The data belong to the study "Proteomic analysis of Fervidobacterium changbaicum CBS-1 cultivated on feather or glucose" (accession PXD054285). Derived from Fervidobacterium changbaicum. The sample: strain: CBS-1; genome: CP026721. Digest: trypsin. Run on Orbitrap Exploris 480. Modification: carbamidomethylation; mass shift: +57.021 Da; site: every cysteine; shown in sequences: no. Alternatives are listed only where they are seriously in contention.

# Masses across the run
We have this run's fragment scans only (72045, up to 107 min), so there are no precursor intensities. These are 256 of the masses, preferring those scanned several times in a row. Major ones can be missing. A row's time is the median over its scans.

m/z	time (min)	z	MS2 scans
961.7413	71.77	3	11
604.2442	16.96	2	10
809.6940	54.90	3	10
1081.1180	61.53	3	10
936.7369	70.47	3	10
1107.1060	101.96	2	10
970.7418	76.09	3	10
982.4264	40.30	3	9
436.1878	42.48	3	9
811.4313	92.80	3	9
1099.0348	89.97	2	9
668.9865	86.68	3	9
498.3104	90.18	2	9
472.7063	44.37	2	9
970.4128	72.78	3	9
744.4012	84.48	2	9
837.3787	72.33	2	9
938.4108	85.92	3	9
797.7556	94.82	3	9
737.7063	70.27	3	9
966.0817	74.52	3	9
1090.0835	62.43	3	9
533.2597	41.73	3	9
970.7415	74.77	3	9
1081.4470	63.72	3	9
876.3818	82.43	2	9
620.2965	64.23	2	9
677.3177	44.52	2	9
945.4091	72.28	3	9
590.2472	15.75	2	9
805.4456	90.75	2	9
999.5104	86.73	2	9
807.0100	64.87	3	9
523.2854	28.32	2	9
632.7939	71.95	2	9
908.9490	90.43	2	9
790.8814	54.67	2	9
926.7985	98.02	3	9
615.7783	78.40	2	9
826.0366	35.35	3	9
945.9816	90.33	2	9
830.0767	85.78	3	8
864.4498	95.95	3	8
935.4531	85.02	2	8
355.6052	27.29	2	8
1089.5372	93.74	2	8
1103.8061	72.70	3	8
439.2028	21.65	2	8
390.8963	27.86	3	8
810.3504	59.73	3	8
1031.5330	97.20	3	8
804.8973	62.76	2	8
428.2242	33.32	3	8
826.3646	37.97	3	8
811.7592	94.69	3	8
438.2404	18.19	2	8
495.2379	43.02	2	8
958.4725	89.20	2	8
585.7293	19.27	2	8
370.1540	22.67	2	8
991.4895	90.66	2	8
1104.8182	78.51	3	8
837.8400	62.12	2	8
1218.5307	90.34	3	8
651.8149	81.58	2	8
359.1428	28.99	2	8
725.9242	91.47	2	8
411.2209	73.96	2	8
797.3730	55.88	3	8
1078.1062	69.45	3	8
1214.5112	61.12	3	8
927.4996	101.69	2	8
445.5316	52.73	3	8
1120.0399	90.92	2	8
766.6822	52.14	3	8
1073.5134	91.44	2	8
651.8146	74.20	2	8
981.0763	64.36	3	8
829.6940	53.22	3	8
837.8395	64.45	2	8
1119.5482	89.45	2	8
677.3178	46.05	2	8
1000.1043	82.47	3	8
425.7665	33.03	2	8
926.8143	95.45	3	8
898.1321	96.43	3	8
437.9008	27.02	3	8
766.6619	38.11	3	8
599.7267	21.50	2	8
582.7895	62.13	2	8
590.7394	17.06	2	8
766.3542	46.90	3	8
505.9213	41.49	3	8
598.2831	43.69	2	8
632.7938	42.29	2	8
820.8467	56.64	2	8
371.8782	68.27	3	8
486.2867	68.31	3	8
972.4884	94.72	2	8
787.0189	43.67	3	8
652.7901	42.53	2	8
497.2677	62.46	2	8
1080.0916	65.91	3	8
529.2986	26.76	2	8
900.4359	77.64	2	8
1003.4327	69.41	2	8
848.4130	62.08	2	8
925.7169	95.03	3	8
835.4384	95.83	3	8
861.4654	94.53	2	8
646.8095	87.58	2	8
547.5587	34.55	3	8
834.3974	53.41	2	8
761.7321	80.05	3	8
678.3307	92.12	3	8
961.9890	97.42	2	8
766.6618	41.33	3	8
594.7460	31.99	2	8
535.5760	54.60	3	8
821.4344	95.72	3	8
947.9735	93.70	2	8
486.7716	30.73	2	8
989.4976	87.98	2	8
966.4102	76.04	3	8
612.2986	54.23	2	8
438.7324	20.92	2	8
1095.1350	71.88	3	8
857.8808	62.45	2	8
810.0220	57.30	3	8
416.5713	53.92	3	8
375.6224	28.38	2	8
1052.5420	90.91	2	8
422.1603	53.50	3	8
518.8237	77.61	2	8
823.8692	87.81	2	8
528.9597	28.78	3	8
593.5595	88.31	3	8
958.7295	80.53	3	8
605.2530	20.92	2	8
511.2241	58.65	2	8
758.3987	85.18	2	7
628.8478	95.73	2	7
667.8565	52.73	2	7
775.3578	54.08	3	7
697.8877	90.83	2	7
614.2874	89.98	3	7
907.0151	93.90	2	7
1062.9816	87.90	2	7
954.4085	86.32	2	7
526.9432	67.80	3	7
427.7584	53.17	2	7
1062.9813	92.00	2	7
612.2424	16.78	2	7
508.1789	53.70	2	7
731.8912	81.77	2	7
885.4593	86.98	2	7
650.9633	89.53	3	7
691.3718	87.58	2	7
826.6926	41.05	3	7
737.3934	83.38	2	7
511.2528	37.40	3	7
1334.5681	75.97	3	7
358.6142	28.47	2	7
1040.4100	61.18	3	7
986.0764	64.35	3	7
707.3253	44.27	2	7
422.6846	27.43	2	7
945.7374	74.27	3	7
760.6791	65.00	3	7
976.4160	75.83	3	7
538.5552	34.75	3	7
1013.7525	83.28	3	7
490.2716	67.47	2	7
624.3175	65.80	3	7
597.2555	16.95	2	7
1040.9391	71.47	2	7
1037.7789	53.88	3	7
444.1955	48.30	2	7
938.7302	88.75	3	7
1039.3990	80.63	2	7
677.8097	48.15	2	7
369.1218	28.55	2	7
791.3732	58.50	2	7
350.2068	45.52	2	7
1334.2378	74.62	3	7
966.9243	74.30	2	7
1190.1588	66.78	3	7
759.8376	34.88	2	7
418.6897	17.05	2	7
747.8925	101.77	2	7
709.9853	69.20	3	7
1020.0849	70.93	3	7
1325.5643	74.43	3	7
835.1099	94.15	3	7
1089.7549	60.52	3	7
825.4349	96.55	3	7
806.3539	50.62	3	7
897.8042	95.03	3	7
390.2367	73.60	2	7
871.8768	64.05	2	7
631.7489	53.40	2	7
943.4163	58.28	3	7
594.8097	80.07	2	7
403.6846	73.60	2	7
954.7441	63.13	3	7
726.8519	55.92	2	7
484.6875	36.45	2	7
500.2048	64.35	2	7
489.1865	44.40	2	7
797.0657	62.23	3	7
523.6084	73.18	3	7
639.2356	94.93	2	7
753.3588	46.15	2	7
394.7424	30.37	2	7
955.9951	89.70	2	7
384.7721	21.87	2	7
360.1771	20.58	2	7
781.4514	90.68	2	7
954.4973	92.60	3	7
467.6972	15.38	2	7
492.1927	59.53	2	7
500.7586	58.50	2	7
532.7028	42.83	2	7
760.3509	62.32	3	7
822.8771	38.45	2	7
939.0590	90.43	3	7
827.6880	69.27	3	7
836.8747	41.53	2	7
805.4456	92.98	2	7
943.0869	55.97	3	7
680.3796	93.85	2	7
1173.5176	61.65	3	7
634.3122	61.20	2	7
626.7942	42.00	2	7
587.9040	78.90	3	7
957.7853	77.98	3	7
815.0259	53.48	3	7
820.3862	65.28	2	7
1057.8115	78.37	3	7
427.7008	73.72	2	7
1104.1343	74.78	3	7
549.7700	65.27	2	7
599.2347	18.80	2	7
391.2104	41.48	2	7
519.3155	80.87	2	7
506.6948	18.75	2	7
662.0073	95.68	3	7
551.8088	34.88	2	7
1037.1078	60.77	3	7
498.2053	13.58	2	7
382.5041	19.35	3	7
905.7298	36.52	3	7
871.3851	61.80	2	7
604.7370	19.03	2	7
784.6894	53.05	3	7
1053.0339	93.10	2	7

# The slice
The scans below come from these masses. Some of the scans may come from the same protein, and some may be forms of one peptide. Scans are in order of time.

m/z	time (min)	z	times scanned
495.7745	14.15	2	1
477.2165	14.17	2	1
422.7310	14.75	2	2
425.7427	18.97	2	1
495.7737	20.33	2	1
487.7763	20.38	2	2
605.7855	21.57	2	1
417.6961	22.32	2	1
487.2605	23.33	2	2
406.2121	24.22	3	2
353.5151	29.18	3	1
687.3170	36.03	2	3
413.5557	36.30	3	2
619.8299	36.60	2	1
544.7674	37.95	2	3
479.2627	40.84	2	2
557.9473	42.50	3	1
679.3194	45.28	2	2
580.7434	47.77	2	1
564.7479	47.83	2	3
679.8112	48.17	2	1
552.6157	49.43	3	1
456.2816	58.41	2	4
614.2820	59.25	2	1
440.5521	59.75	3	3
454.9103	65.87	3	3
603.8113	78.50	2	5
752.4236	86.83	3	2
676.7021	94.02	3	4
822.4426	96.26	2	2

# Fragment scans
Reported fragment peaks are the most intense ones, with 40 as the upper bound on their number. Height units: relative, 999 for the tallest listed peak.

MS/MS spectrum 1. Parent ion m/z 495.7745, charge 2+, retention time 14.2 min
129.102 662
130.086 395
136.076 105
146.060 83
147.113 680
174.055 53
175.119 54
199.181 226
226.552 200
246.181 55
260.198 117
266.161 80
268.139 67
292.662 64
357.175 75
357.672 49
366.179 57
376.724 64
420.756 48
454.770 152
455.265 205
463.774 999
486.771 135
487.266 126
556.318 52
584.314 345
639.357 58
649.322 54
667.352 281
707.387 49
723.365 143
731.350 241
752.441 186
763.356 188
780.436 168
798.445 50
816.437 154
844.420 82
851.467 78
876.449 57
Peptide call: QRVAEM[Oxidation]IK [0.99]
Protein: ABC transporter substrate-binding protein (CBS1_09695, A0ABX5QTY2)
Fragment assignments: 129.102 y1-H2O, 130.086 y1-NH3, 147.113 y1, 260.198 y2, 268.139 b2-NH3, 292.662 b5++, 357.175 b6-H2O++, 366.179 b6++, 463.774 precursor-CH4SO++, 486.771 precursor-H2O++, 487.266 precursor-NH3++, 556.318 a5, 584.314 b5, 667.352 b6-CH4SO, 731.350 b6, 780.436 b7-CH4SO

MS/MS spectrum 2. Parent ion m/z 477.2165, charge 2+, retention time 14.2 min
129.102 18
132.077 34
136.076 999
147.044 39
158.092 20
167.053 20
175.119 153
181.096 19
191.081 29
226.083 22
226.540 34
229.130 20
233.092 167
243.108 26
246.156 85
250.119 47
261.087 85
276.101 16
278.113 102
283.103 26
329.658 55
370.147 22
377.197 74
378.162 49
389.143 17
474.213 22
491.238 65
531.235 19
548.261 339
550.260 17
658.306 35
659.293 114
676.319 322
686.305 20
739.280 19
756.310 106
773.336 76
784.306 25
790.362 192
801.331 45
Peptide call: YNQGNMAR [0.99]
Protein: ABC transporter substrate-binding protein (CBS1_09695, A0ABX5QTY2)
Fragment assignments: 136.076 imm Y, 158.092 y1-NH3, 175.119 y1, 229.130 y2-NH3, 243.108 NQ internal, 246.156 y2, 250.119 a2, 261.087 b2-NH3, 278.113 b2, 377.197 y3, 389.143 b3-NH3, 474.213 y4-NH3, 491.238 y4, 531.235 y5-NH3, 548.261 y5, 659.293 y6-NH3, 676.319 y6, 773.336 y7-NH3, 790.362 y7

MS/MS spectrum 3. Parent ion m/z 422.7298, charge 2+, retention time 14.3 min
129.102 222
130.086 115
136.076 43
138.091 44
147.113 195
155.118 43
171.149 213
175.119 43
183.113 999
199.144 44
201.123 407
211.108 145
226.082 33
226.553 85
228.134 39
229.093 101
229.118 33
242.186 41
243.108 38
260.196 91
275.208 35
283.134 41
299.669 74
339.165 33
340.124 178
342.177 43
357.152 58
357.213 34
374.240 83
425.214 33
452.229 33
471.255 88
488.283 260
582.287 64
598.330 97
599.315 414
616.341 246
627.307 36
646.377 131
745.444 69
Peptide call: EVQNNLK [0.99]
Protein: ABC transporter substrate-binding protein (CBS1_09695, A0ABX5QTY2)
Fragment assignments: 129.102 y1-H2O, 130.086 y1-NH3, 147.113 y1, 201.123 a2, 211.108 b2-H2O, 228.134 VQ internal, 229.093 NN internal, 229.118 b2, 242.186 y2-H2O, 243.108 QN internal, 260.196 y2, 339.165 b3-H2O, 342.177 VQN internal, 357.152 QNN internal, 357.213 y3-NH3, 374.240 y3, 471.255 y4-NH3, 488.283 y4, 599.315 y5-NH3, 616.341 y5

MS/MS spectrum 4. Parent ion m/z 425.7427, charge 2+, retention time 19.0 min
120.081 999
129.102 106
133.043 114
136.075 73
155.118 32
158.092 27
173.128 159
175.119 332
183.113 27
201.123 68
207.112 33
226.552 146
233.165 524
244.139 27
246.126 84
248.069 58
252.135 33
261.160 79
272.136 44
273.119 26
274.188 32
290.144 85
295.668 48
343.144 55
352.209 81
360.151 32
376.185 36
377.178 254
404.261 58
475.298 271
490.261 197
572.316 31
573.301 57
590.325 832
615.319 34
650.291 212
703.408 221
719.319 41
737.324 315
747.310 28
Peptide call: FLDATKR [0.98]
Protein: ABC transporter substrate-binding protein (CBS1_09695, A0ABX5QTY2)
Fragment assignments: 120.081 imm F, 158.092 y1-NH3, 175.119 y1, 233.165 a2, 261.160 b2, 295.668 y5++, 352.209 y6++, 376.185 b3, 404.261 y3, 475.298 y4, 572.316 y5-H2O, 573.301 y5-NH3, 590.325 y5, 703.408 y6

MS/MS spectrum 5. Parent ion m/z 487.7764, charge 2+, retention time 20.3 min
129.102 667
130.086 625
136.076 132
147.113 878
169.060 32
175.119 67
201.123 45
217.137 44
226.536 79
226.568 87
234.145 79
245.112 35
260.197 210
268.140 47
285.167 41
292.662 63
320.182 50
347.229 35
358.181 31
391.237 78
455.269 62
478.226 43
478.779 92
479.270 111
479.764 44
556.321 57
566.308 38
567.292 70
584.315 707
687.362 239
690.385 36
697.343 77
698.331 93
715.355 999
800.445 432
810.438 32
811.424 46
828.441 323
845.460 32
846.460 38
Compared with scan 1, this peptide measures about 16.00 Da lighter. The peaks in common include scan 1's b5, b5++, y1 and y2. Moved by the same mass, divided by the ion's charge: that scan's b6 to 715.355, b6++ to 358.181.
Peptide call: QRVAEMIK [0.99]
Protein: ABC transporter substrate-binding protein (CBS1_09695, A0ABX5QTY2)
Fragment assignments: 129.102 y1-H2O, 130.086 y1-NH3, 147.113 y1, 260.197 y2, 268.140 b2-NH3, 285.167 b2, 292.662 b5++, 358.181 b6++, 391.237 y3, 455.269 b4, 556.321 a5, 566.308 b5-H2O, 567.292 b5-NH3, 584.315 b5, 687.362 a6, 690.385 y6, 697.343 b6-H2O, 698.331 b6-NH3, 715.355 b6, 800.445 a7, 828.441 b7

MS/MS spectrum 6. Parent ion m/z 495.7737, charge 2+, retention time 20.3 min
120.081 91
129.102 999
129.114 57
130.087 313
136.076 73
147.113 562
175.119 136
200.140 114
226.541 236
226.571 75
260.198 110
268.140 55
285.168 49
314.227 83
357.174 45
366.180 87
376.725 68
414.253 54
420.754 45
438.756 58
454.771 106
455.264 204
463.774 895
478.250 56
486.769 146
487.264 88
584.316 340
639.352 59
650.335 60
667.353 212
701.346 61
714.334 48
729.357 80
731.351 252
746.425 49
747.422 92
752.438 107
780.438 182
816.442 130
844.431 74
Same precursor as scan 1, but 6 min later. Recurring here: scan 1's b5, b6, b6++, y1 and y2.
Peptide call: QRVAEM[Oxidation]IK [0.99]
Protein: ABC transporter substrate-binding protein (CBS1_09695, A0ABX5QTY2)
Fragment assignments: 129.102 y1-H2O, 129.114 imm R, 130.087 y1-NH3, 147.113 y1, 260.198 y2, 268.140 b2-NH3, 285.168 b2, 357.174 b6-H2O++, 366.180 b6++, 463.774 precursor-CH4SO++, 486.769 precursor-H2O++, 487.264 precursor-NH3++, 584.316 b5, 667.353 b6-CH4SO, 714.334 b6-NH3, 731.351 b6, 780.438 b7-CH4SO, 816.442 a7, 844.431 b7

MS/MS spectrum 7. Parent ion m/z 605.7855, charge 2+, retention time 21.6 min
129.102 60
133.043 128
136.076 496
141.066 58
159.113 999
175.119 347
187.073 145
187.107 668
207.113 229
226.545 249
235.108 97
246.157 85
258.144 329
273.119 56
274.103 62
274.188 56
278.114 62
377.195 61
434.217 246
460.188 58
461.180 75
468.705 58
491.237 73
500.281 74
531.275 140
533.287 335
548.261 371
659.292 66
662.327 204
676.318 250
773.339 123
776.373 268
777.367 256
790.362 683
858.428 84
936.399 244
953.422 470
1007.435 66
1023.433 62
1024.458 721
Compared with scan 2, the neutral mass is about 257.14 Da heavier. The peaks in common include scan 2's y1, y2, y3, y4, y5, y6 and y7.
Peptide call: SVAYNQGNMAR [0.99]
Protein: ABC transporter substrate-binding protein (CBS1_09695, A0ABX5QTY2)
Fragment assignments: 136.076 imm Y, 159.113 a2, 175.119 y1, 187.107 b2, 207.113 AY-CO internal, 235.108 AY internal, 246.157 y2, 258.144 b3, 278.114 YN internal, 377.195 y3, 468.705 y8-NH3++, 491.237 y4, 548.261 y5, 659.292 y6-NH3, 676.318 y6, 773.339 y7-NH3, 790.362 y7, 936.399 y8-NH3, 953.422 y8, 1007.435 y9-NH3, 1024.458 y9

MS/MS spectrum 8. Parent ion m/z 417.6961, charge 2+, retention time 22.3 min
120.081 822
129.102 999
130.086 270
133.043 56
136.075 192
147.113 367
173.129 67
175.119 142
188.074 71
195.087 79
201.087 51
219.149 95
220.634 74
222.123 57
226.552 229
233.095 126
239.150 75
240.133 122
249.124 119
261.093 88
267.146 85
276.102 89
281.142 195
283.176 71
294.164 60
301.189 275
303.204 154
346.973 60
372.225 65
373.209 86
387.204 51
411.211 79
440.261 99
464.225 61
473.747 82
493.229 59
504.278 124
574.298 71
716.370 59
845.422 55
Peptide call: MEMAAPGK [0.95]
Protein: ABC transporter substrate-binding protein (CBS1_09695, A0ABX5QTY2)
Fragment assignments: 129.102 y1-H2O, 130.086 y1-NH3, 147.113 y1, 233.095 a2, 240.133 AAP internal, 261.093 b2, 283.176 y3-H2O, 301.189 y3, 372.225 y4, 574.298 y6

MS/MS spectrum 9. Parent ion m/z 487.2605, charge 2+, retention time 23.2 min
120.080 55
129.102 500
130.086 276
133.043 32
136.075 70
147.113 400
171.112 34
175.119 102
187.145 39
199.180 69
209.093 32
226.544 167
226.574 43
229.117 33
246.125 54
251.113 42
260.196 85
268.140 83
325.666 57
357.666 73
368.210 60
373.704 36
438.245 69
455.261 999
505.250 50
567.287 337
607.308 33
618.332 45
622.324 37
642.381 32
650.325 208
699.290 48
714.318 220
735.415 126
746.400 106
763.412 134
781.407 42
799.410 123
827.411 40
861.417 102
Compared with scan 6, this peptide measures about 17.03 Da lighter. The peaks in common include that scan's y1 and y2. Shifted by that mass, divided by the ion's charge: scan 6's b2 to 268.140, b5 to 567.287, b6 to 714.318, b6++ to 357.666, b7 to 827.411.
Peptide call: [Gln->pyro-Glu]-QRVAEM[Oxidation]IK [0.99]
Protein: ABC transporter substrate-binding protein (CBS1_09695, A0ABX5QTY2)
Fragment assignments: 129.102 y1-H2O, 130.086 y1-NH3, 147.113 y1, 251.113 b2-NH3, 260.196 y2, 268.140 b2, 357.666 b6++, 438.245 b4, 455.261 precursor-CH4SO++, 567.287 b5, 607.308 y5, 642.381 y6-CH4SO, 650.325 b6-CH4SO, 714.318 b6, 763.412 b7-CH4SO, 799.410 a7, 827.411 b7

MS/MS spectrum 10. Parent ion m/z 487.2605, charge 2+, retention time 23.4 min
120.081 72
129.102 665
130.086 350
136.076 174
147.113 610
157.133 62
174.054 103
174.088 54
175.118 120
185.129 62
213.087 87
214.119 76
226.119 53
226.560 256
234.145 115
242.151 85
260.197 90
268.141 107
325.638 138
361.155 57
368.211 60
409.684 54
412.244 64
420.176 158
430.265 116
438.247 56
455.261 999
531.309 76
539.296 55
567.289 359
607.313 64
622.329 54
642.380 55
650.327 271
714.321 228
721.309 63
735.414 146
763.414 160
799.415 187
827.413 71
Same precursor as scan 9 and at about the same time. Recurring here: scan 9's b2, b4, b5, b6, b7, y1, y2 and y5.
Peptide call: [Gln->pyro-Glu]-QRVAEM[Oxidation]IK [0.99]
Protein: ABC transporter substrate-binding protein (CBS1_09695, A0ABX5QTY2)
Fragment assignments: 129.102 y1-H2O, 130.086 y1-NH3, 147.113 y1, 260.197 y2, 268.141 b2, 438.247 b4, 455.261 precursor-CH4SO++, 539.296 a5, 567.289 b5, 607.313 y5, 642.380 y6-CH4SO, 650.327 b6-CH4SO, 714.321 b6, 763.414 b7-CH4SO, 799.415 a7, 827.413 b7

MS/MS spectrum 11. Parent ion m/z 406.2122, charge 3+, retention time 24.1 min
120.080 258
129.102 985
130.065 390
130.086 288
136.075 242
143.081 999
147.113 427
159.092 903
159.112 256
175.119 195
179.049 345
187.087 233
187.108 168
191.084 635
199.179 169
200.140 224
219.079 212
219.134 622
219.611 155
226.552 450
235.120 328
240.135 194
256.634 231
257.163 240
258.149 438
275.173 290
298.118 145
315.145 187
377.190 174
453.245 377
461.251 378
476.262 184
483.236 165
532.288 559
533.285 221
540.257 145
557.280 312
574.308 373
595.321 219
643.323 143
Peptide call: KAWNGQAWQK [0.99]
Protein: ABC transporter substrate-binding protein (CBS1_09695, A0ABX5QTY2)
Fragment assignments: 129.102 y1-H2O, 130.086 y1-NH3, 147.113 y1, 159.092 imm W, 200.140 b2, 257.163 y2-H2O, 258.149 y2-NH3, 275.173 y2, 461.251 y3, 483.236 b4-NH3, 532.288 y4, 540.257 b5-NH3, 557.280 b5, 643.323 y5-NH3

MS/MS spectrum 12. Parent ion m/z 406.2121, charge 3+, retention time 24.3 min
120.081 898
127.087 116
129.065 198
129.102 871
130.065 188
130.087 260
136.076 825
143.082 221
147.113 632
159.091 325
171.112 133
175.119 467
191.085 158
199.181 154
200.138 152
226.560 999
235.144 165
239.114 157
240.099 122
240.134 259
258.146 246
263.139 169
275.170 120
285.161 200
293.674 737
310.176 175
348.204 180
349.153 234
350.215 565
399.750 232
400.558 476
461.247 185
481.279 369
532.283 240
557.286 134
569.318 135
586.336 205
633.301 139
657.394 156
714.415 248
Same precursor as scan 11 and at about the same time. Shared peaks include that scan's b2, b5, y1, y2, y3 and y4.
Peptide call: KAWNGQAWQK [0.99]
Protein: ABC transporter substrate-binding protein (CBS1_09695, A0ABX5QTY2)
Fragment assignments: 129.102 y1-H2O, 130.087 y1-NH3, 147.113 y1, 159.091 imm W, 200.138 b2, 258.146 y2-NH3, 275.170 y2, 461.247 y3, 532.283 y4, 557.286 b5

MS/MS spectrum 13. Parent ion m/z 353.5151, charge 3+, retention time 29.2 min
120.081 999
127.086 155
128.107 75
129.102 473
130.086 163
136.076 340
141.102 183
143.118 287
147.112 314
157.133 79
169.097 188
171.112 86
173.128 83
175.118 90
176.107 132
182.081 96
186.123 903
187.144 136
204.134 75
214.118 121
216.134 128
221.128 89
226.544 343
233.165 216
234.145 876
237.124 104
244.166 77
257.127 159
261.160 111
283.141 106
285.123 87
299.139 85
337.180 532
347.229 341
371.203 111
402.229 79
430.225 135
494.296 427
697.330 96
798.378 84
Peptide call: IFTYYHSK [0.99]
Protein: ABC transporter substrate-binding protein (CBS1_09695, A0ABX5QTY2)
Fragment assignments: 120.081 imm F, 129.102 y1-H2O, 130.086 y1-NH3, 136.076 imm Y, 147.112 y1, 216.134 y2-H2O, 233.165 a2, 234.145 y2, 261.160 b2, 371.203 y3, 697.330 y5, 798.378 y6

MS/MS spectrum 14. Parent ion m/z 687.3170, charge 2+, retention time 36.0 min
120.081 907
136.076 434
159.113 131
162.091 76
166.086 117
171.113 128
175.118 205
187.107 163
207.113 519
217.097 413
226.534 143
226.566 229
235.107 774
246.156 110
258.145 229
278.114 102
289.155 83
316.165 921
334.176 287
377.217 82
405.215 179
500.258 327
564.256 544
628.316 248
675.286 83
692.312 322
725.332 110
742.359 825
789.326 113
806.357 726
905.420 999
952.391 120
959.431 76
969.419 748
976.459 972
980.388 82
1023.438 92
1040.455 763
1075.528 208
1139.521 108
Peptide call: FSVAYNQGNM[Oxidation]AR [0.99]
Protein: ABC transporter substrate-binding protein (CBS1_09695, A0ABX5QTY2)
Fragment assignments: 120.081 imm F, 136.076 imm Y, 159.113 SV-CO internal, 171.113 VA internal, 175.118 y1, 187.107 SV internal, 207.113 a2, 217.097 b2-H2O, 235.107 b2, 246.156 y2, 258.145 SVA internal, 278.114 YN internal, 316.165 b3-H2O, 334.176 b3, 377.217 a4, 405.215 b4, 500.258 y5-CH4SO, 564.256 y5, 628.316 y6-CH4SO, 675.286 y6-NH3, 692.312 y6, 742.359 y7-CH4SO, 789.326 y7-NH3, 806.357 y7, 905.420 y8-CH4SO, 952.391 y8-NH3, 969.419 y8, 976.459 y9-CH4SO, 1023.438 y9-NH3, 1040.455 y9, 1075.528 y10-CH4SO, 1139.521 y10

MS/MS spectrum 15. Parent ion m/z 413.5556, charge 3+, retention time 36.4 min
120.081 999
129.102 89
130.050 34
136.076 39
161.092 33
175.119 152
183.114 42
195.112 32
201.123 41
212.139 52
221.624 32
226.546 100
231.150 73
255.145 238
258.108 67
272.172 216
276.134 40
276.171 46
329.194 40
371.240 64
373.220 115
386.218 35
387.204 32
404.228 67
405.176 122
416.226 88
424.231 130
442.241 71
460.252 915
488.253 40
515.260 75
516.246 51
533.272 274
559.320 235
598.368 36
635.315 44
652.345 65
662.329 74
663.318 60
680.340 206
Peptide call: KFQEFVSTPR [0.99]
Protein: ABC transporter substrate-binding protein (CBS1_09695, A0ABX5QTY2)
Fragment assignments: 120.081 imm F, 175.119 y1, 221.624 y4-H2O++, 255.145 y2-NH3, 258.108 QE internal, 272.172 y2, 276.134 FQ internal, 276.171 b2, 373.220 y3, 386.218 b3-H2O, 387.204 b3-NH3, 404.228 b3, 405.176 FQE internal, 442.241 y4-H2O, 460.252 y4, 515.260 b4-H2O, 516.246 b4-NH3, 533.272 b4, 559.320 y5, 652.345 a5, 662.329 b5-H2O, 663.318 b5-NH3, 680.340 b5

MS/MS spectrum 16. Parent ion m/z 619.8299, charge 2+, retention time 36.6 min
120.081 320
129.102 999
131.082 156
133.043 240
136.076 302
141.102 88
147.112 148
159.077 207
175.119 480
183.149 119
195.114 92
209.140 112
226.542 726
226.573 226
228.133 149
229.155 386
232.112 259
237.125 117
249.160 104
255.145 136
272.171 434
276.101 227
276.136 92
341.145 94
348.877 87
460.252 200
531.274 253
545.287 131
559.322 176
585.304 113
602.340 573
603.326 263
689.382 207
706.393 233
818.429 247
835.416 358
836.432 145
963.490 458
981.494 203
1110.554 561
The same neutral mass as scan 15, in a different charge state and at about the same time. The peaks in common include scan 15's y1, y2, y4 and y5.
Peptide call: KFQEFVSTPR [0.99]
Protein: ABC transporter substrate-binding protein (CBS1_09695, A0ABX5QTY2)
Fragment assignments: 120.081 imm F, 175.119 y1, 255.145 y2-NH3, 272.171 y2, 460.252 y4, 559.322 y5, 706.393 y6, 963.490 y8, 1110.554 y9

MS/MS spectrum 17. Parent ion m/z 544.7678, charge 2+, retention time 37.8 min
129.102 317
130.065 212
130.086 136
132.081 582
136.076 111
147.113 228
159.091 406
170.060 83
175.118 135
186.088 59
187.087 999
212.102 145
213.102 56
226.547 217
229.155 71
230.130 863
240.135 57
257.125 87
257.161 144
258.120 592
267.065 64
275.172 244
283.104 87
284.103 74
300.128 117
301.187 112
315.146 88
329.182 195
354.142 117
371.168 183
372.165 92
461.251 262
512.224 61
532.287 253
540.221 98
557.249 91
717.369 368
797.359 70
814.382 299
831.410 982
Compared with scan 12, the neutral mass is about 128.09 Da lighter. Shared peaks include scan 12's y1, y2, y3 and y4.
Peptide call: AWNGQAWQK [0.99]
Protein: ABC transporter substrate-binding protein (CBS1_09695, A0ABX5QTY2)
Fragment assignments: 129.102 y1-H2O, 130.086 y1-NH3, 147.113 y1, 159.091 imm W, 186.088 GQ internal, 230.130 a2, 257.125 GQA internal, 257.161 y2-H2O, 258.120 b2, 275.172 y2, 300.128 NGQ internal, 315.146 WQ internal, 371.168 NGQA internal, 372.165 b3, 461.251 y3, 532.287 y4, 540.221 b5-NH3, 557.249 b5, 717.369 y6, 814.382 y7-NH3, 831.410 y7

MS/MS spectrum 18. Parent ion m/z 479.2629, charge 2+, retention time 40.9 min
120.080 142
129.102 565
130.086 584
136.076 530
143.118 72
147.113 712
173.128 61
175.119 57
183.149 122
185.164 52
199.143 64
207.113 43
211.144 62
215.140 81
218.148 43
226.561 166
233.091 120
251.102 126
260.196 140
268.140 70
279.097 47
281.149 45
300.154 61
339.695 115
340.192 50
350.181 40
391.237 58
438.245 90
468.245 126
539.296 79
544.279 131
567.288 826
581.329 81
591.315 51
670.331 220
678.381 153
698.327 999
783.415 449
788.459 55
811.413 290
Against scan 9, this peptide measures about 16.00 Da lighter. Recurring here: that scan's b2, b4, b5, y1 and y2. Shifted by that mass: that scan's b6 to 698.327, b7 to 811.413, y5 to 591.315.
Peptide call: [Gln->pyro-Glu]-QRVAEMIK [0.99]
Protein: ABC transporter substrate-binding protein (CBS1_09695, A0ABX5QTY2)
Fragment assignments: 129.102 y1-H2O, 130.086 y1-NH3, 147.113 y1, 260.196 y2, 268.140 b2, 300.154 VAE internal, 350.181 b3-NH3, 391.237 y3, 438.245 b4, 539.296 a5, 567.288 b5, 591.315 y5, 670.331 a6, 698.327 b6, 783.415 a7, 811.413 b7

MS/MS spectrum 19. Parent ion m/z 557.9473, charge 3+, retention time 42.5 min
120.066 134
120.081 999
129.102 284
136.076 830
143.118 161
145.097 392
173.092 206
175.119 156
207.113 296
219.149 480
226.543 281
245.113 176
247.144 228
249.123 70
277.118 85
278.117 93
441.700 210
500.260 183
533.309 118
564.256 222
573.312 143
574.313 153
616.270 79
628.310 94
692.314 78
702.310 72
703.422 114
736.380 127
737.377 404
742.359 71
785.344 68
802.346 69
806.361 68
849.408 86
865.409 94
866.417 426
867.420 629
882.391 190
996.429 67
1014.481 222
Compared with scan 14, the neutral mass is about 298.20 Da heavier. Recurring here: scan 14's y1, y5, y6 and y7. Shifted by that mass: that scan's b2 to 533.309 (b5 here), b4 to 703.422 (b7 here).
Peptide call: GIKFSVAYNQGNM[Oxidation]AR [0.90]
Protein: ABC transporter substrate-binding protein (CBS1_09695, A0ABX5QTY2)
Fragment assignments: 120.081 imm F, 136.076 imm Y, 143.118 a2, 175.119 y1, 500.260 y5-CH4SO, 533.309 b5, 564.256 y5, 692.314 y6, 703.422 b7, 742.359 y13-H2O++, 806.361 y7

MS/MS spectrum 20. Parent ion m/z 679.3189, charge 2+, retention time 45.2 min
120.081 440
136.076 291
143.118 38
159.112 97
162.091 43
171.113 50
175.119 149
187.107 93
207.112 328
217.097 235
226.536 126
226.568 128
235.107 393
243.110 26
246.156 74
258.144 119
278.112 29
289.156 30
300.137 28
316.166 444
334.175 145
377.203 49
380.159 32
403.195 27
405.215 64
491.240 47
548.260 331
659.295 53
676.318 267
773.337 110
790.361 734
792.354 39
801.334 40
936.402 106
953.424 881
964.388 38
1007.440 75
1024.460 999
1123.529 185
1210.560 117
Against scan 14, this peptide measures about 16.00 Da lighter. Recurring here: scan 14's b2, b3, b4, y1 and y2. Shifted by that mass: that scan's y5 to 548.260, y6 to 676.318, y7 to 790.361, y8 to 953.424, y9 to 1024.460.
Peptide call: FSVAYNQGNMAR [0.99]
Protein: ABC transporter substrate-binding protein (CBS1_09695, A0ABX5QTY2)
Fragment assignments: 120.081 imm F, 136.076 imm Y, 143.118 VA-CO internal, 159.112 SV-CO internal, 171.113 VA internal, 175.119 y1, 187.107 SV internal, 207.112 a2, 217.097 b2-H2O, 235.107 b2, 243.110 NQ internal, 246.156 y2, 258.144 SVA internal, 278.112 YN internal, 316.166 b3-H2O, 334.175 b3, 405.215 b4, 491.240 y4, 548.260 y5, 659.295 y6-NH3, 676.318 y6, 773.337 y7-NH3, 790.361 y7, 936.402 y8-NH3, 953.424 y8, 1007.440 y9-NH3, 1024.460 y9, 1123.529 y10, 1210.560 y11

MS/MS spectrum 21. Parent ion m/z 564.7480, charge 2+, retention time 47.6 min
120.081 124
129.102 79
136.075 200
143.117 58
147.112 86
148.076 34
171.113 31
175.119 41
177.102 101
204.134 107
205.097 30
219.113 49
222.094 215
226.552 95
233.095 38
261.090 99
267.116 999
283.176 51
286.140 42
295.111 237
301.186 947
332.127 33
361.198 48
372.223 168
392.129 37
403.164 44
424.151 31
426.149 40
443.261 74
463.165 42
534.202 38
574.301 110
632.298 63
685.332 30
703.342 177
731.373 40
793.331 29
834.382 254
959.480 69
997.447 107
Relative to scan 8, this peptide measures about 294.10 Da heavier. The peaks in common include scan 8's y1, y3, y4 and y6.
Peptide call: MYMEMAAPGK [0.99]
Protein: ABC transporter substrate-binding protein (CBS1_09695, A0ABX5QTY2)
Fragment assignments: 129.102 y1-H2O, 136.075 imm Y, 147.112 y1, 204.134 y2, 233.095 ME-CO internal, 261.090 ME internal, 267.116 a2, 283.176 y3-H2O, 295.111 b2, 301.186 y3, 332.127 EMA internal, 372.223 y4, 392.129 MEM internal, 403.164 EMAA internal, 424.151 YME internal, 426.149 b3, 443.261 y5, 463.165 MEMA internal, 574.301 y6, 685.332 y7-H2O, 703.342 y7, 834.382 y8, 997.447 y9

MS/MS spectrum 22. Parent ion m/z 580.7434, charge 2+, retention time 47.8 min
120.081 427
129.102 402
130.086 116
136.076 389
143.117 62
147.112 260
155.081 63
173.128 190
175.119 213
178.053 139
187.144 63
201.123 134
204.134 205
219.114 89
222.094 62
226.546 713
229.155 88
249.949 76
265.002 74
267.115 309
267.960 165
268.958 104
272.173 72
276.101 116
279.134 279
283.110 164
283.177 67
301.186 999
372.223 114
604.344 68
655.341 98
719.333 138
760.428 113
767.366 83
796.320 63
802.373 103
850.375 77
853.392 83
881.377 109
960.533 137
Relative to scan 21, this peptide measures about 31.99 Da heavier. The peaks in common include that scan's y1, y2, y3 and y4.
Peptide call: M[Oxidation]YMEM[Oxidation]AAPGK [0.85] / MYM[Oxidation]EM[Oxidation]AAPGK [0.10]
Protein: ABC transporter substrate-binding protein (CBS1_09695, A0ABX5QTY2)
Fragment assignments under the best match: 129.102 y1-H2O, 130.086 y1-NH3, 136.076 imm Y, 147.112 y1, 204.134 y2, 283.110 a2, 283.177 y3-H2O, 301.186 y3, 372.223 y4, 655.341 y7-CH4SO, 719.333 y7, 850.375 y8

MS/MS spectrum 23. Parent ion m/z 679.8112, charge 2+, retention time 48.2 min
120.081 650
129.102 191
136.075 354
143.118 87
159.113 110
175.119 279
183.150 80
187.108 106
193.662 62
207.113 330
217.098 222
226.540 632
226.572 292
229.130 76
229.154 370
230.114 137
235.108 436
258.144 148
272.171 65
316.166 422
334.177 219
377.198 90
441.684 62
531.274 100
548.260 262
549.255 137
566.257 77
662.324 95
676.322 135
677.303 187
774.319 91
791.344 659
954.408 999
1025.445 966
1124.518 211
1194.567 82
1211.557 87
Peptide call: FSVAYNQ[Deamidated]GNMAR [0.40] / FSVAYN[Deamidated]QGNMAR [0.30] / FSVAYNQGN[Deamidated]MAR [0.25]
Protein: ABC transporter substrate-binding protein (CBS1_09695, A0ABX5QTY2)
Fragment assignments under the best match: 120.081 imm F, 136.075 imm Y, 159.113 SV-CO internal, 175.119 y1, 187.108 SV internal, 207.113 a2, 217.098 b2-H2O, 229.130 y2-NH3, 235.108 b2, 258.144 SVA internal, 316.166 b3-H2O, 334.177 b3, 377.198 y3, 548.260 y5, 677.303 y6, 774.319 y7-NH3, 791.344 y7, 954.408 y8, 1025.445 y9, 1124.518 y10, 1211.557 y11

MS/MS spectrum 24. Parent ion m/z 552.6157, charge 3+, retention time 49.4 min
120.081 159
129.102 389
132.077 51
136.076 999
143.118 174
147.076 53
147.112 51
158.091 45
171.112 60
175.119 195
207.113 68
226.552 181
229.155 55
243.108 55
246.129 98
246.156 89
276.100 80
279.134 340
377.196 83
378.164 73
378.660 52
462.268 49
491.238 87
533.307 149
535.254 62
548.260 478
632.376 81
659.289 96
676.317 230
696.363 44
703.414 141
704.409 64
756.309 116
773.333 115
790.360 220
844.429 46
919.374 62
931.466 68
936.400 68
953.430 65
Against scan 19, the neutral mass is about 15.99 Da lighter. Recurring here: scan 19's b5, b7 and y1. Moved by the same mass: that scan's y5 to 548.260, y6 to 676.317, y7 to 790.360.
Peptide call: GIKFSVAYNQGNMAR [0.99]
Protein: ABC transporter substrate-binding protein (CBS1_09695, A0ABX5QTY2)
Fragment assignments: 120.081 imm F, 136.076 imm Y, 143.118 a2, 158.091 y1-NH3, 171.112 b2, 175.119 y1, 243.108 NQ internal, 246.156 y2, 377.196 y3, 462.268 KFSV internal, 491.238 y4, 533.307 b5, 548.260 y5, 632.376 b6, 659.289 y6-NH3, 676.317 y6, 703.414 b7, 773.333 y7-NH3, 790.360 y7, 936.400 y8-NH3, 953.430 y8

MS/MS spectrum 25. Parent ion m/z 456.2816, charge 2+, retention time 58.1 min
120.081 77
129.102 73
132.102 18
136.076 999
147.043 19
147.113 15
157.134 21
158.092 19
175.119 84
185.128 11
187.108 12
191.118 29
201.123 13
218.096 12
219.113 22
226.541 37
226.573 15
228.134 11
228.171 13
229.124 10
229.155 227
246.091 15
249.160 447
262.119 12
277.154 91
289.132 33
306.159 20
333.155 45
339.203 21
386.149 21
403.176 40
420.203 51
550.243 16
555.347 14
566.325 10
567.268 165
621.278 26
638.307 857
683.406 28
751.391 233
Peptide call: VKIDVQPL [0.55] / something else [0.45]
Protein: ABC transporter substrate-binding protein (CBS1_09695, A0ABX5QTY2), if the peptide is right
Fragment assignments: 132.102 y1, 228.171 b2, 229.155 y2, 339.203 y3-H2O, 555.347 b5, 683.406 b6

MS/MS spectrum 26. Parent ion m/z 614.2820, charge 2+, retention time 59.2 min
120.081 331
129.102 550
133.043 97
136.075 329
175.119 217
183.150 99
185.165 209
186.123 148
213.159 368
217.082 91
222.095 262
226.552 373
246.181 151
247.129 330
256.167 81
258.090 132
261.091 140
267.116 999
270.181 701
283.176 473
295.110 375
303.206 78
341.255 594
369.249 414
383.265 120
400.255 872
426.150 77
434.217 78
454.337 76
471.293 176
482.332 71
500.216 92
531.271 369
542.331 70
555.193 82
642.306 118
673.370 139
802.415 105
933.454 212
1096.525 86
Relative to scan 21, this peptide measures about 99.07 Da heavier. Recurring here: that scan's b2 and b3. Moved by the same mass: scan 21's y1 to 246.181 (y2 here), y2 to 303.206 (y3 here), y3 to 400.255 (y4 here), y4 to 471.293 (y5 here), y5 to 542.331 (y6 here).
Peptide call: MYMEMAAPGKV [0.99]
Protein: ABC transporter substrate-binding protein (CBS1_09695, A0ABX5QTY2)
Fragment assignments: 136.075 imm Y, 246.181 y2, 267.116 a2, 283.176 PGK internal, 295.110 b2, 303.206 y3, 400.255 y4, 426.150 b3, 471.293 y5, 542.331 y6, 555.193 b4, 673.370 y7, 802.415 y8, 933.454 y9, 1096.525 y10

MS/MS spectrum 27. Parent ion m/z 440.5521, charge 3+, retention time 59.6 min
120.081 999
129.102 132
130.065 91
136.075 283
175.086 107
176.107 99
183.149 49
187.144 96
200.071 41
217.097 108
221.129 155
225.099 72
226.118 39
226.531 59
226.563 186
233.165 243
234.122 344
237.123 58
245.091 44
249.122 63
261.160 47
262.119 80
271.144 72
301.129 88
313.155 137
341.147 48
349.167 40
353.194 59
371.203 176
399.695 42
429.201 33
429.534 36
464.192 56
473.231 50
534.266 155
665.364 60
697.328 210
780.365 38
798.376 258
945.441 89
Relative to scan 13, this peptide measures about 261.11 Da heavier. Recurring here: that scan's y3, y5 and y6.
Peptide call: NFIFTYYHSK [0.99]
Protein: ABC transporter substrate-binding protein (CBS1_09695, A0ABX5QTY2)
Fragment assignments: 120.081 imm F, 129.102 y1-H2O, 136.075 imm Y, 221.129 FT-CO internal, 225.099 HS internal, 233.165 FI-CO internal, 234.122 a2, 245.091 b2-NH3, 249.122 FT internal, 261.160 FI internal, 262.119 b2, 301.129 YH internal, 349.167 y5++, 353.194 y3-H2O, 371.203 y3, 399.695 y6++, 464.192 YYH internal, 473.231 y7++, 534.266 y4, 697.328 y5, 780.365 y6-H2O, 798.376 y6, 945.441 y7

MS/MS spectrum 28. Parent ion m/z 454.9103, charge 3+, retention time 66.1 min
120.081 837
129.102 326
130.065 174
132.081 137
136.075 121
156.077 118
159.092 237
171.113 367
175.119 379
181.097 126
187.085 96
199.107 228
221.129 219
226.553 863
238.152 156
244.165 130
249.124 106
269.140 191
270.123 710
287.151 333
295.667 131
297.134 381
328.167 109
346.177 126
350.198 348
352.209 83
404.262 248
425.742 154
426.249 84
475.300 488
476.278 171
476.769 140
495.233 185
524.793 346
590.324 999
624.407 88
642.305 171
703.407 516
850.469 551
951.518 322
Compared with scan 4, this peptide measures about 512.24 Da heavier. The peaks in common include scan 4's y1, y3, y4, y5, y5++, y6 and y6++.
Peptide call: QWPTFLDATKR [0.99]
Protein: ABC transporter substrate-binding protein (CBS1_09695, A0ABX5QTY2)
Fragment assignments: 120.081 imm F, 159.092 imm W, 171.113 PT-CO internal, 175.119 y1, 181.097 PT-H2O internal, 199.107 PT internal, 221.129 TF-CO internal, 238.152 y4++, 249.124 TF internal, 287.151 a2, 295.667 y5++, 297.134 b2-H2O, 328.167 PTF-H2O internal, 346.177 PTF internal, 350.198 y9+++, 352.209 y6++, 404.262 y3, 425.742 y7++, 475.300 y4, 495.233 b4-H2O, 524.793 y9++, 590.324 y5, 642.305 b5-H2O, 703.407 y6, 850.469 y7, 951.518 y8

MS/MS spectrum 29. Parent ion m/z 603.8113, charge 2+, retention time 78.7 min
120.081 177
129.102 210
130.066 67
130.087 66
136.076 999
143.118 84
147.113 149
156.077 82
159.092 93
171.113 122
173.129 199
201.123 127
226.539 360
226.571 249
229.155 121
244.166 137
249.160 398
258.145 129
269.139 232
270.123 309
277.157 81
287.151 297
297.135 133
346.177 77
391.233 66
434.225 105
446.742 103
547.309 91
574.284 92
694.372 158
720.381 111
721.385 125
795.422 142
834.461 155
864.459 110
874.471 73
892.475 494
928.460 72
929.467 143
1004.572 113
Against scan 28, this peptide measures about 156.10 Da lighter. Moved by the same mass, divided by the ion's charge: that scan's y5 to 434.225 (y4 here), y6 to 547.309 (y5 here), y7 to 694.372 (y6 here), y8 to 795.422 (y7 here), y9++ to 446.742 (y8++ here).
Peptide call: QWPTFLDATK [0.99]
Protein: ABC transporter substrate-binding protein (CBS1_09695, A0ABX5QTY2)
Fragment assignments: 120.081 imm F, 129.102 y1-H2O, 130.087 y1-NH3, 147.113 y1, 159.092 imm W, 287.151 a2, 297.135 b2-H2O, 346.177 PTF internal, 434.225 y4, 446.742 y8++, 547.309 y5, 574.284 PTFLD internal, 694.372 y6, 795.422 y7, 874.471 y8-H2O, 892.475 y8

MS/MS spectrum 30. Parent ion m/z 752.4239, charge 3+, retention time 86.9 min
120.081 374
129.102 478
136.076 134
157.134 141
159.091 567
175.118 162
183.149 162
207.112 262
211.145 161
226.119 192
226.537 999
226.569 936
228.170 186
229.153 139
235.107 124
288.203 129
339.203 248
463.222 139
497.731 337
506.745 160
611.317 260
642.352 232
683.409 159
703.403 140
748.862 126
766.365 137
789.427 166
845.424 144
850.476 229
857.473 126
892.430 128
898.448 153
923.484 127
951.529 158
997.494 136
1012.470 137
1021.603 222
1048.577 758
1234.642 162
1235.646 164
Relative to scan 28, the neutral mass is about 892.54 Da heavier. The peaks in common include that scan's y1, y6, y7 and y8.
Peptide call: VKIDVQPLQWPTFLDATKR [0.90]
Protein: ABC transporter substrate-binding protein (CBS1_09695, A0ABX5QTY2)
Fragment assignments: 120.081 imm F, 159.091 imm W, 175.118 y1, 211.145 b2-NH3, 228.170 b2, 339.203 QPL internal, 683.409 b6, 703.403 y6, 850.476 y7, 951.529 y8, 1021.603 b9, 1048.577 y9

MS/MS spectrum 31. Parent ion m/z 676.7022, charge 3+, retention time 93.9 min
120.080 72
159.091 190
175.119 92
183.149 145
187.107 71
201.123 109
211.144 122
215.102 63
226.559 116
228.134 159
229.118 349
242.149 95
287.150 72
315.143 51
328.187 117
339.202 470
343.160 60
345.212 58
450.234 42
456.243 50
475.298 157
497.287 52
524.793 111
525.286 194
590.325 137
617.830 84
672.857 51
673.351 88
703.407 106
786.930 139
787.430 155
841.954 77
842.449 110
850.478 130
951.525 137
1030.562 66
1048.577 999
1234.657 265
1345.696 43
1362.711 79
Relative to scan 30, the neutral mass is about 227.17 Da lighter. Shared peaks include scan 30's y1, y6, y7, y8 and y9. Moved by the same mass: scan 30's b6 to 456.243 (b4 here).
Peptide call: IDVQPLQWPTFLDATKR [0.99]
Protein: ABC transporter substrate-binding protein (CBS1_09695, A0ABX5QTY2)
Fragment assignments: 120.080 imm F, 159.091 imm W, 175.119 y1, 183.149 PL-CO internal, 187.107 DV-CO internal, 201.123 a2, 211.144 PL internal, 215.102 DV internal, 228.134 VQ internal, 229.118 b2, 242.149 LQ internal, 287.150 y5-NH3++, 315.143 QW internal, 328.187 b3, 339.202 QPL internal, 343.160 DVQ internal, 456.243 b4, 475.298 y4, 524.793 y9++, 590.325 y5, 617.830 y10++, 672.857 y11-H2O++, 673.351 y11-NH3++, 703.407 y6, 786.930 y13++, 787.430 y13++ 13C, 841.954 y14-H2O++, 842.449 y14-NH3++, 850.478 y7, 951.525 y8, 1030.562 y9-H2O, 1048.577 y9, 1234.657 y10, 1345.696 y11-NH3, 1362.711 y11

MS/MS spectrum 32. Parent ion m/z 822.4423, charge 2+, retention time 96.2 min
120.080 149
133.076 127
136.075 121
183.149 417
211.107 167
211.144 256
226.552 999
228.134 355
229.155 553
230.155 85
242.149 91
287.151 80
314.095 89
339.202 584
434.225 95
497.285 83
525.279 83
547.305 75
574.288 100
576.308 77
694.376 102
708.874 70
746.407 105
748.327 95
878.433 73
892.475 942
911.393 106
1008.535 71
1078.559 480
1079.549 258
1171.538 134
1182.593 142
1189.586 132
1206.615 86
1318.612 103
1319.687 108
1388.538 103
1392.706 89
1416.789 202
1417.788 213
Compared with scan 29, this peptide measures about 437.26 Da heavier. Recurring here: that scan's y4, y5, y6 and y8.
Peptide call: VQPLQWPTFLDATK [0.99]
Protein: ABC transporter substrate-binding protein (CBS1_09695, A0ABX5QTY2)
Fragment assignments: 120.080 imm F, 211.107 b2-NH3, 228.134 b2, 339.202 QPL internal, 434.225 y4, 525.279 PLQW internal, 547.305 y5, 574.288 PTFLD internal, 694.376 y6, 708.874 y12++, 892.475 y8, 1078.559 y9, 1079.549 b9-H2O, 1189.586 y10-NH3, 1206.615 y10, 1319.687 y11

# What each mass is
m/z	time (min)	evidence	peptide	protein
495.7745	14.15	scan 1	QRVAEM[Oxidation]IK	ABC transporter substrate-binding protein (A0ABX5QTY2)
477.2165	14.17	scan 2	YNQGNMAR	ABC transporter substrate-binding protein (A0ABX5QTY2)
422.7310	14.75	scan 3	EVQNNLK	ABC transporter substrate-binding protein (A0ABX5QTY2)
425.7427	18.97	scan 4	FLDATKR	ABC transporter substrate-binding protein (A0ABX5QTY2)
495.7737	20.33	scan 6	QRVAEM[Oxidation]IK	ABC transporter substrate-binding protein (A0ABX5QTY2)
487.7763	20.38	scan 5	QRVAEMIK	ABC transporter substrate-binding protein (A0ABX5QTY2)
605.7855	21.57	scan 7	SVAYNQGNMAR	ABC transporter substrate-binding protein (A0ABX5QTY2)
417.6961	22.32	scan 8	MEMAAPGK	ABC transporter substrate-binding protein (A0ABX5QTY2)
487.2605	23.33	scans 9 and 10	[Gln->pyro-Glu]-QRVAEM[Oxidation]IK	ABC transporter substrate-binding protein (A0ABX5QTY2)
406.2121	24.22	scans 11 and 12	KAWNGQAWQK	ABC transporter substrate-binding protein (A0ABX5QTY2)
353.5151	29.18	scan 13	IFTYYHSK	ABC transporter substrate-binding protein (A0ABX5QTY2)
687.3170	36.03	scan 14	FSVAYNQGNM[Oxidation]AR	ABC transporter substrate-binding protein (A0ABX5QTY2)
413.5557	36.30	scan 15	KFQEFVSTPR	ABC transporter substrate-binding protein (A0ABX5QTY2)
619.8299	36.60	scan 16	KFQEFVSTPR	ABC transporter substrate-binding protein (A0ABX5QTY2)
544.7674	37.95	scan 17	AWNGQAWQK	ABC transporter substrate-binding protein (A0ABX5QTY2)
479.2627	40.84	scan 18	[Gln->pyro-Glu]-QRVAEMIK	ABC transporter substrate-binding protein (A0ABX5QTY2)
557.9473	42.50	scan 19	GIKFSVAYNQGNM[Oxidation]AR	ABC transporter substrate-binding protein (A0ABX5QTY2)
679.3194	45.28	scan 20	FSVAYNQGNMAR	ABC transporter substrate-binding protein (A0ABX5QTY2)
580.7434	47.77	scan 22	M[Oxidation]YMEM[Oxidation]AAPGK (site uncertain)	ABC transporter substrate-binding protein (A0ABX5QTY2)
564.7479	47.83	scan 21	MYMEMAAPGK	ABC transporter substrate-binding protein (A0ABX5QTY2)
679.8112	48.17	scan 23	FSVAYNQ[Deamidated]GNMAR (site uncertain)	ABC transporter substrate-binding protein (A0ABX5QTY2)
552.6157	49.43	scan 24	GIKFSVAYNQGNMAR	ABC transporter substrate-binding protein (A0ABX5QTY2)
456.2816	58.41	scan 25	VKIDVQPL (uncertain)	ABC transporter substrate-binding protein (A0ABX5QTY2), if the peptide is right
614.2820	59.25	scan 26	MYMEMAAPGKV	ABC transporter substrate-binding protein (A0ABX5QTY2)
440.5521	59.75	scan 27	NFIFTYYHSK	ABC transporter substrate-binding protein (A0ABX5QTY2)
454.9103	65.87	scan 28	QWPTFLDATKR	ABC transporter substrate-binding protein (A0ABX5QTY2)
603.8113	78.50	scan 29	QWPTFLDATK	ABC transporter substrate-binding protein (A0ABX5QTY2)
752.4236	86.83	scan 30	VKIDVQPLQWPTFLDATKR	ABC transporter substrate-binding protein (A0ABX5QTY2)
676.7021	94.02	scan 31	IDVQPLQWPTFLDATKR	ABC transporter substrate-binding protein (A0ABX5QTY2)
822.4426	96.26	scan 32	VQPLQWPTFLDATK	ABC transporter substrate-binding protein (A0ABX5QTY2)

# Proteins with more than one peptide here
- Scans 1, 2, 3, 4, 5, 6, 7, 8, 9, 10, 11, 12, 13, 14, 15, 16, 17, 18, 19, 20, 21, 22, 23, 24, 26, 27, 28, 29, 30, 31 and 32: 20 peptides of ABC transporter substrate-binding protein (CBS1_09695, A0ABX5QTY2). These scans cover residues 423-491, 510-519 and 529-538 of its 616 residues. Scan 25 may belong here too.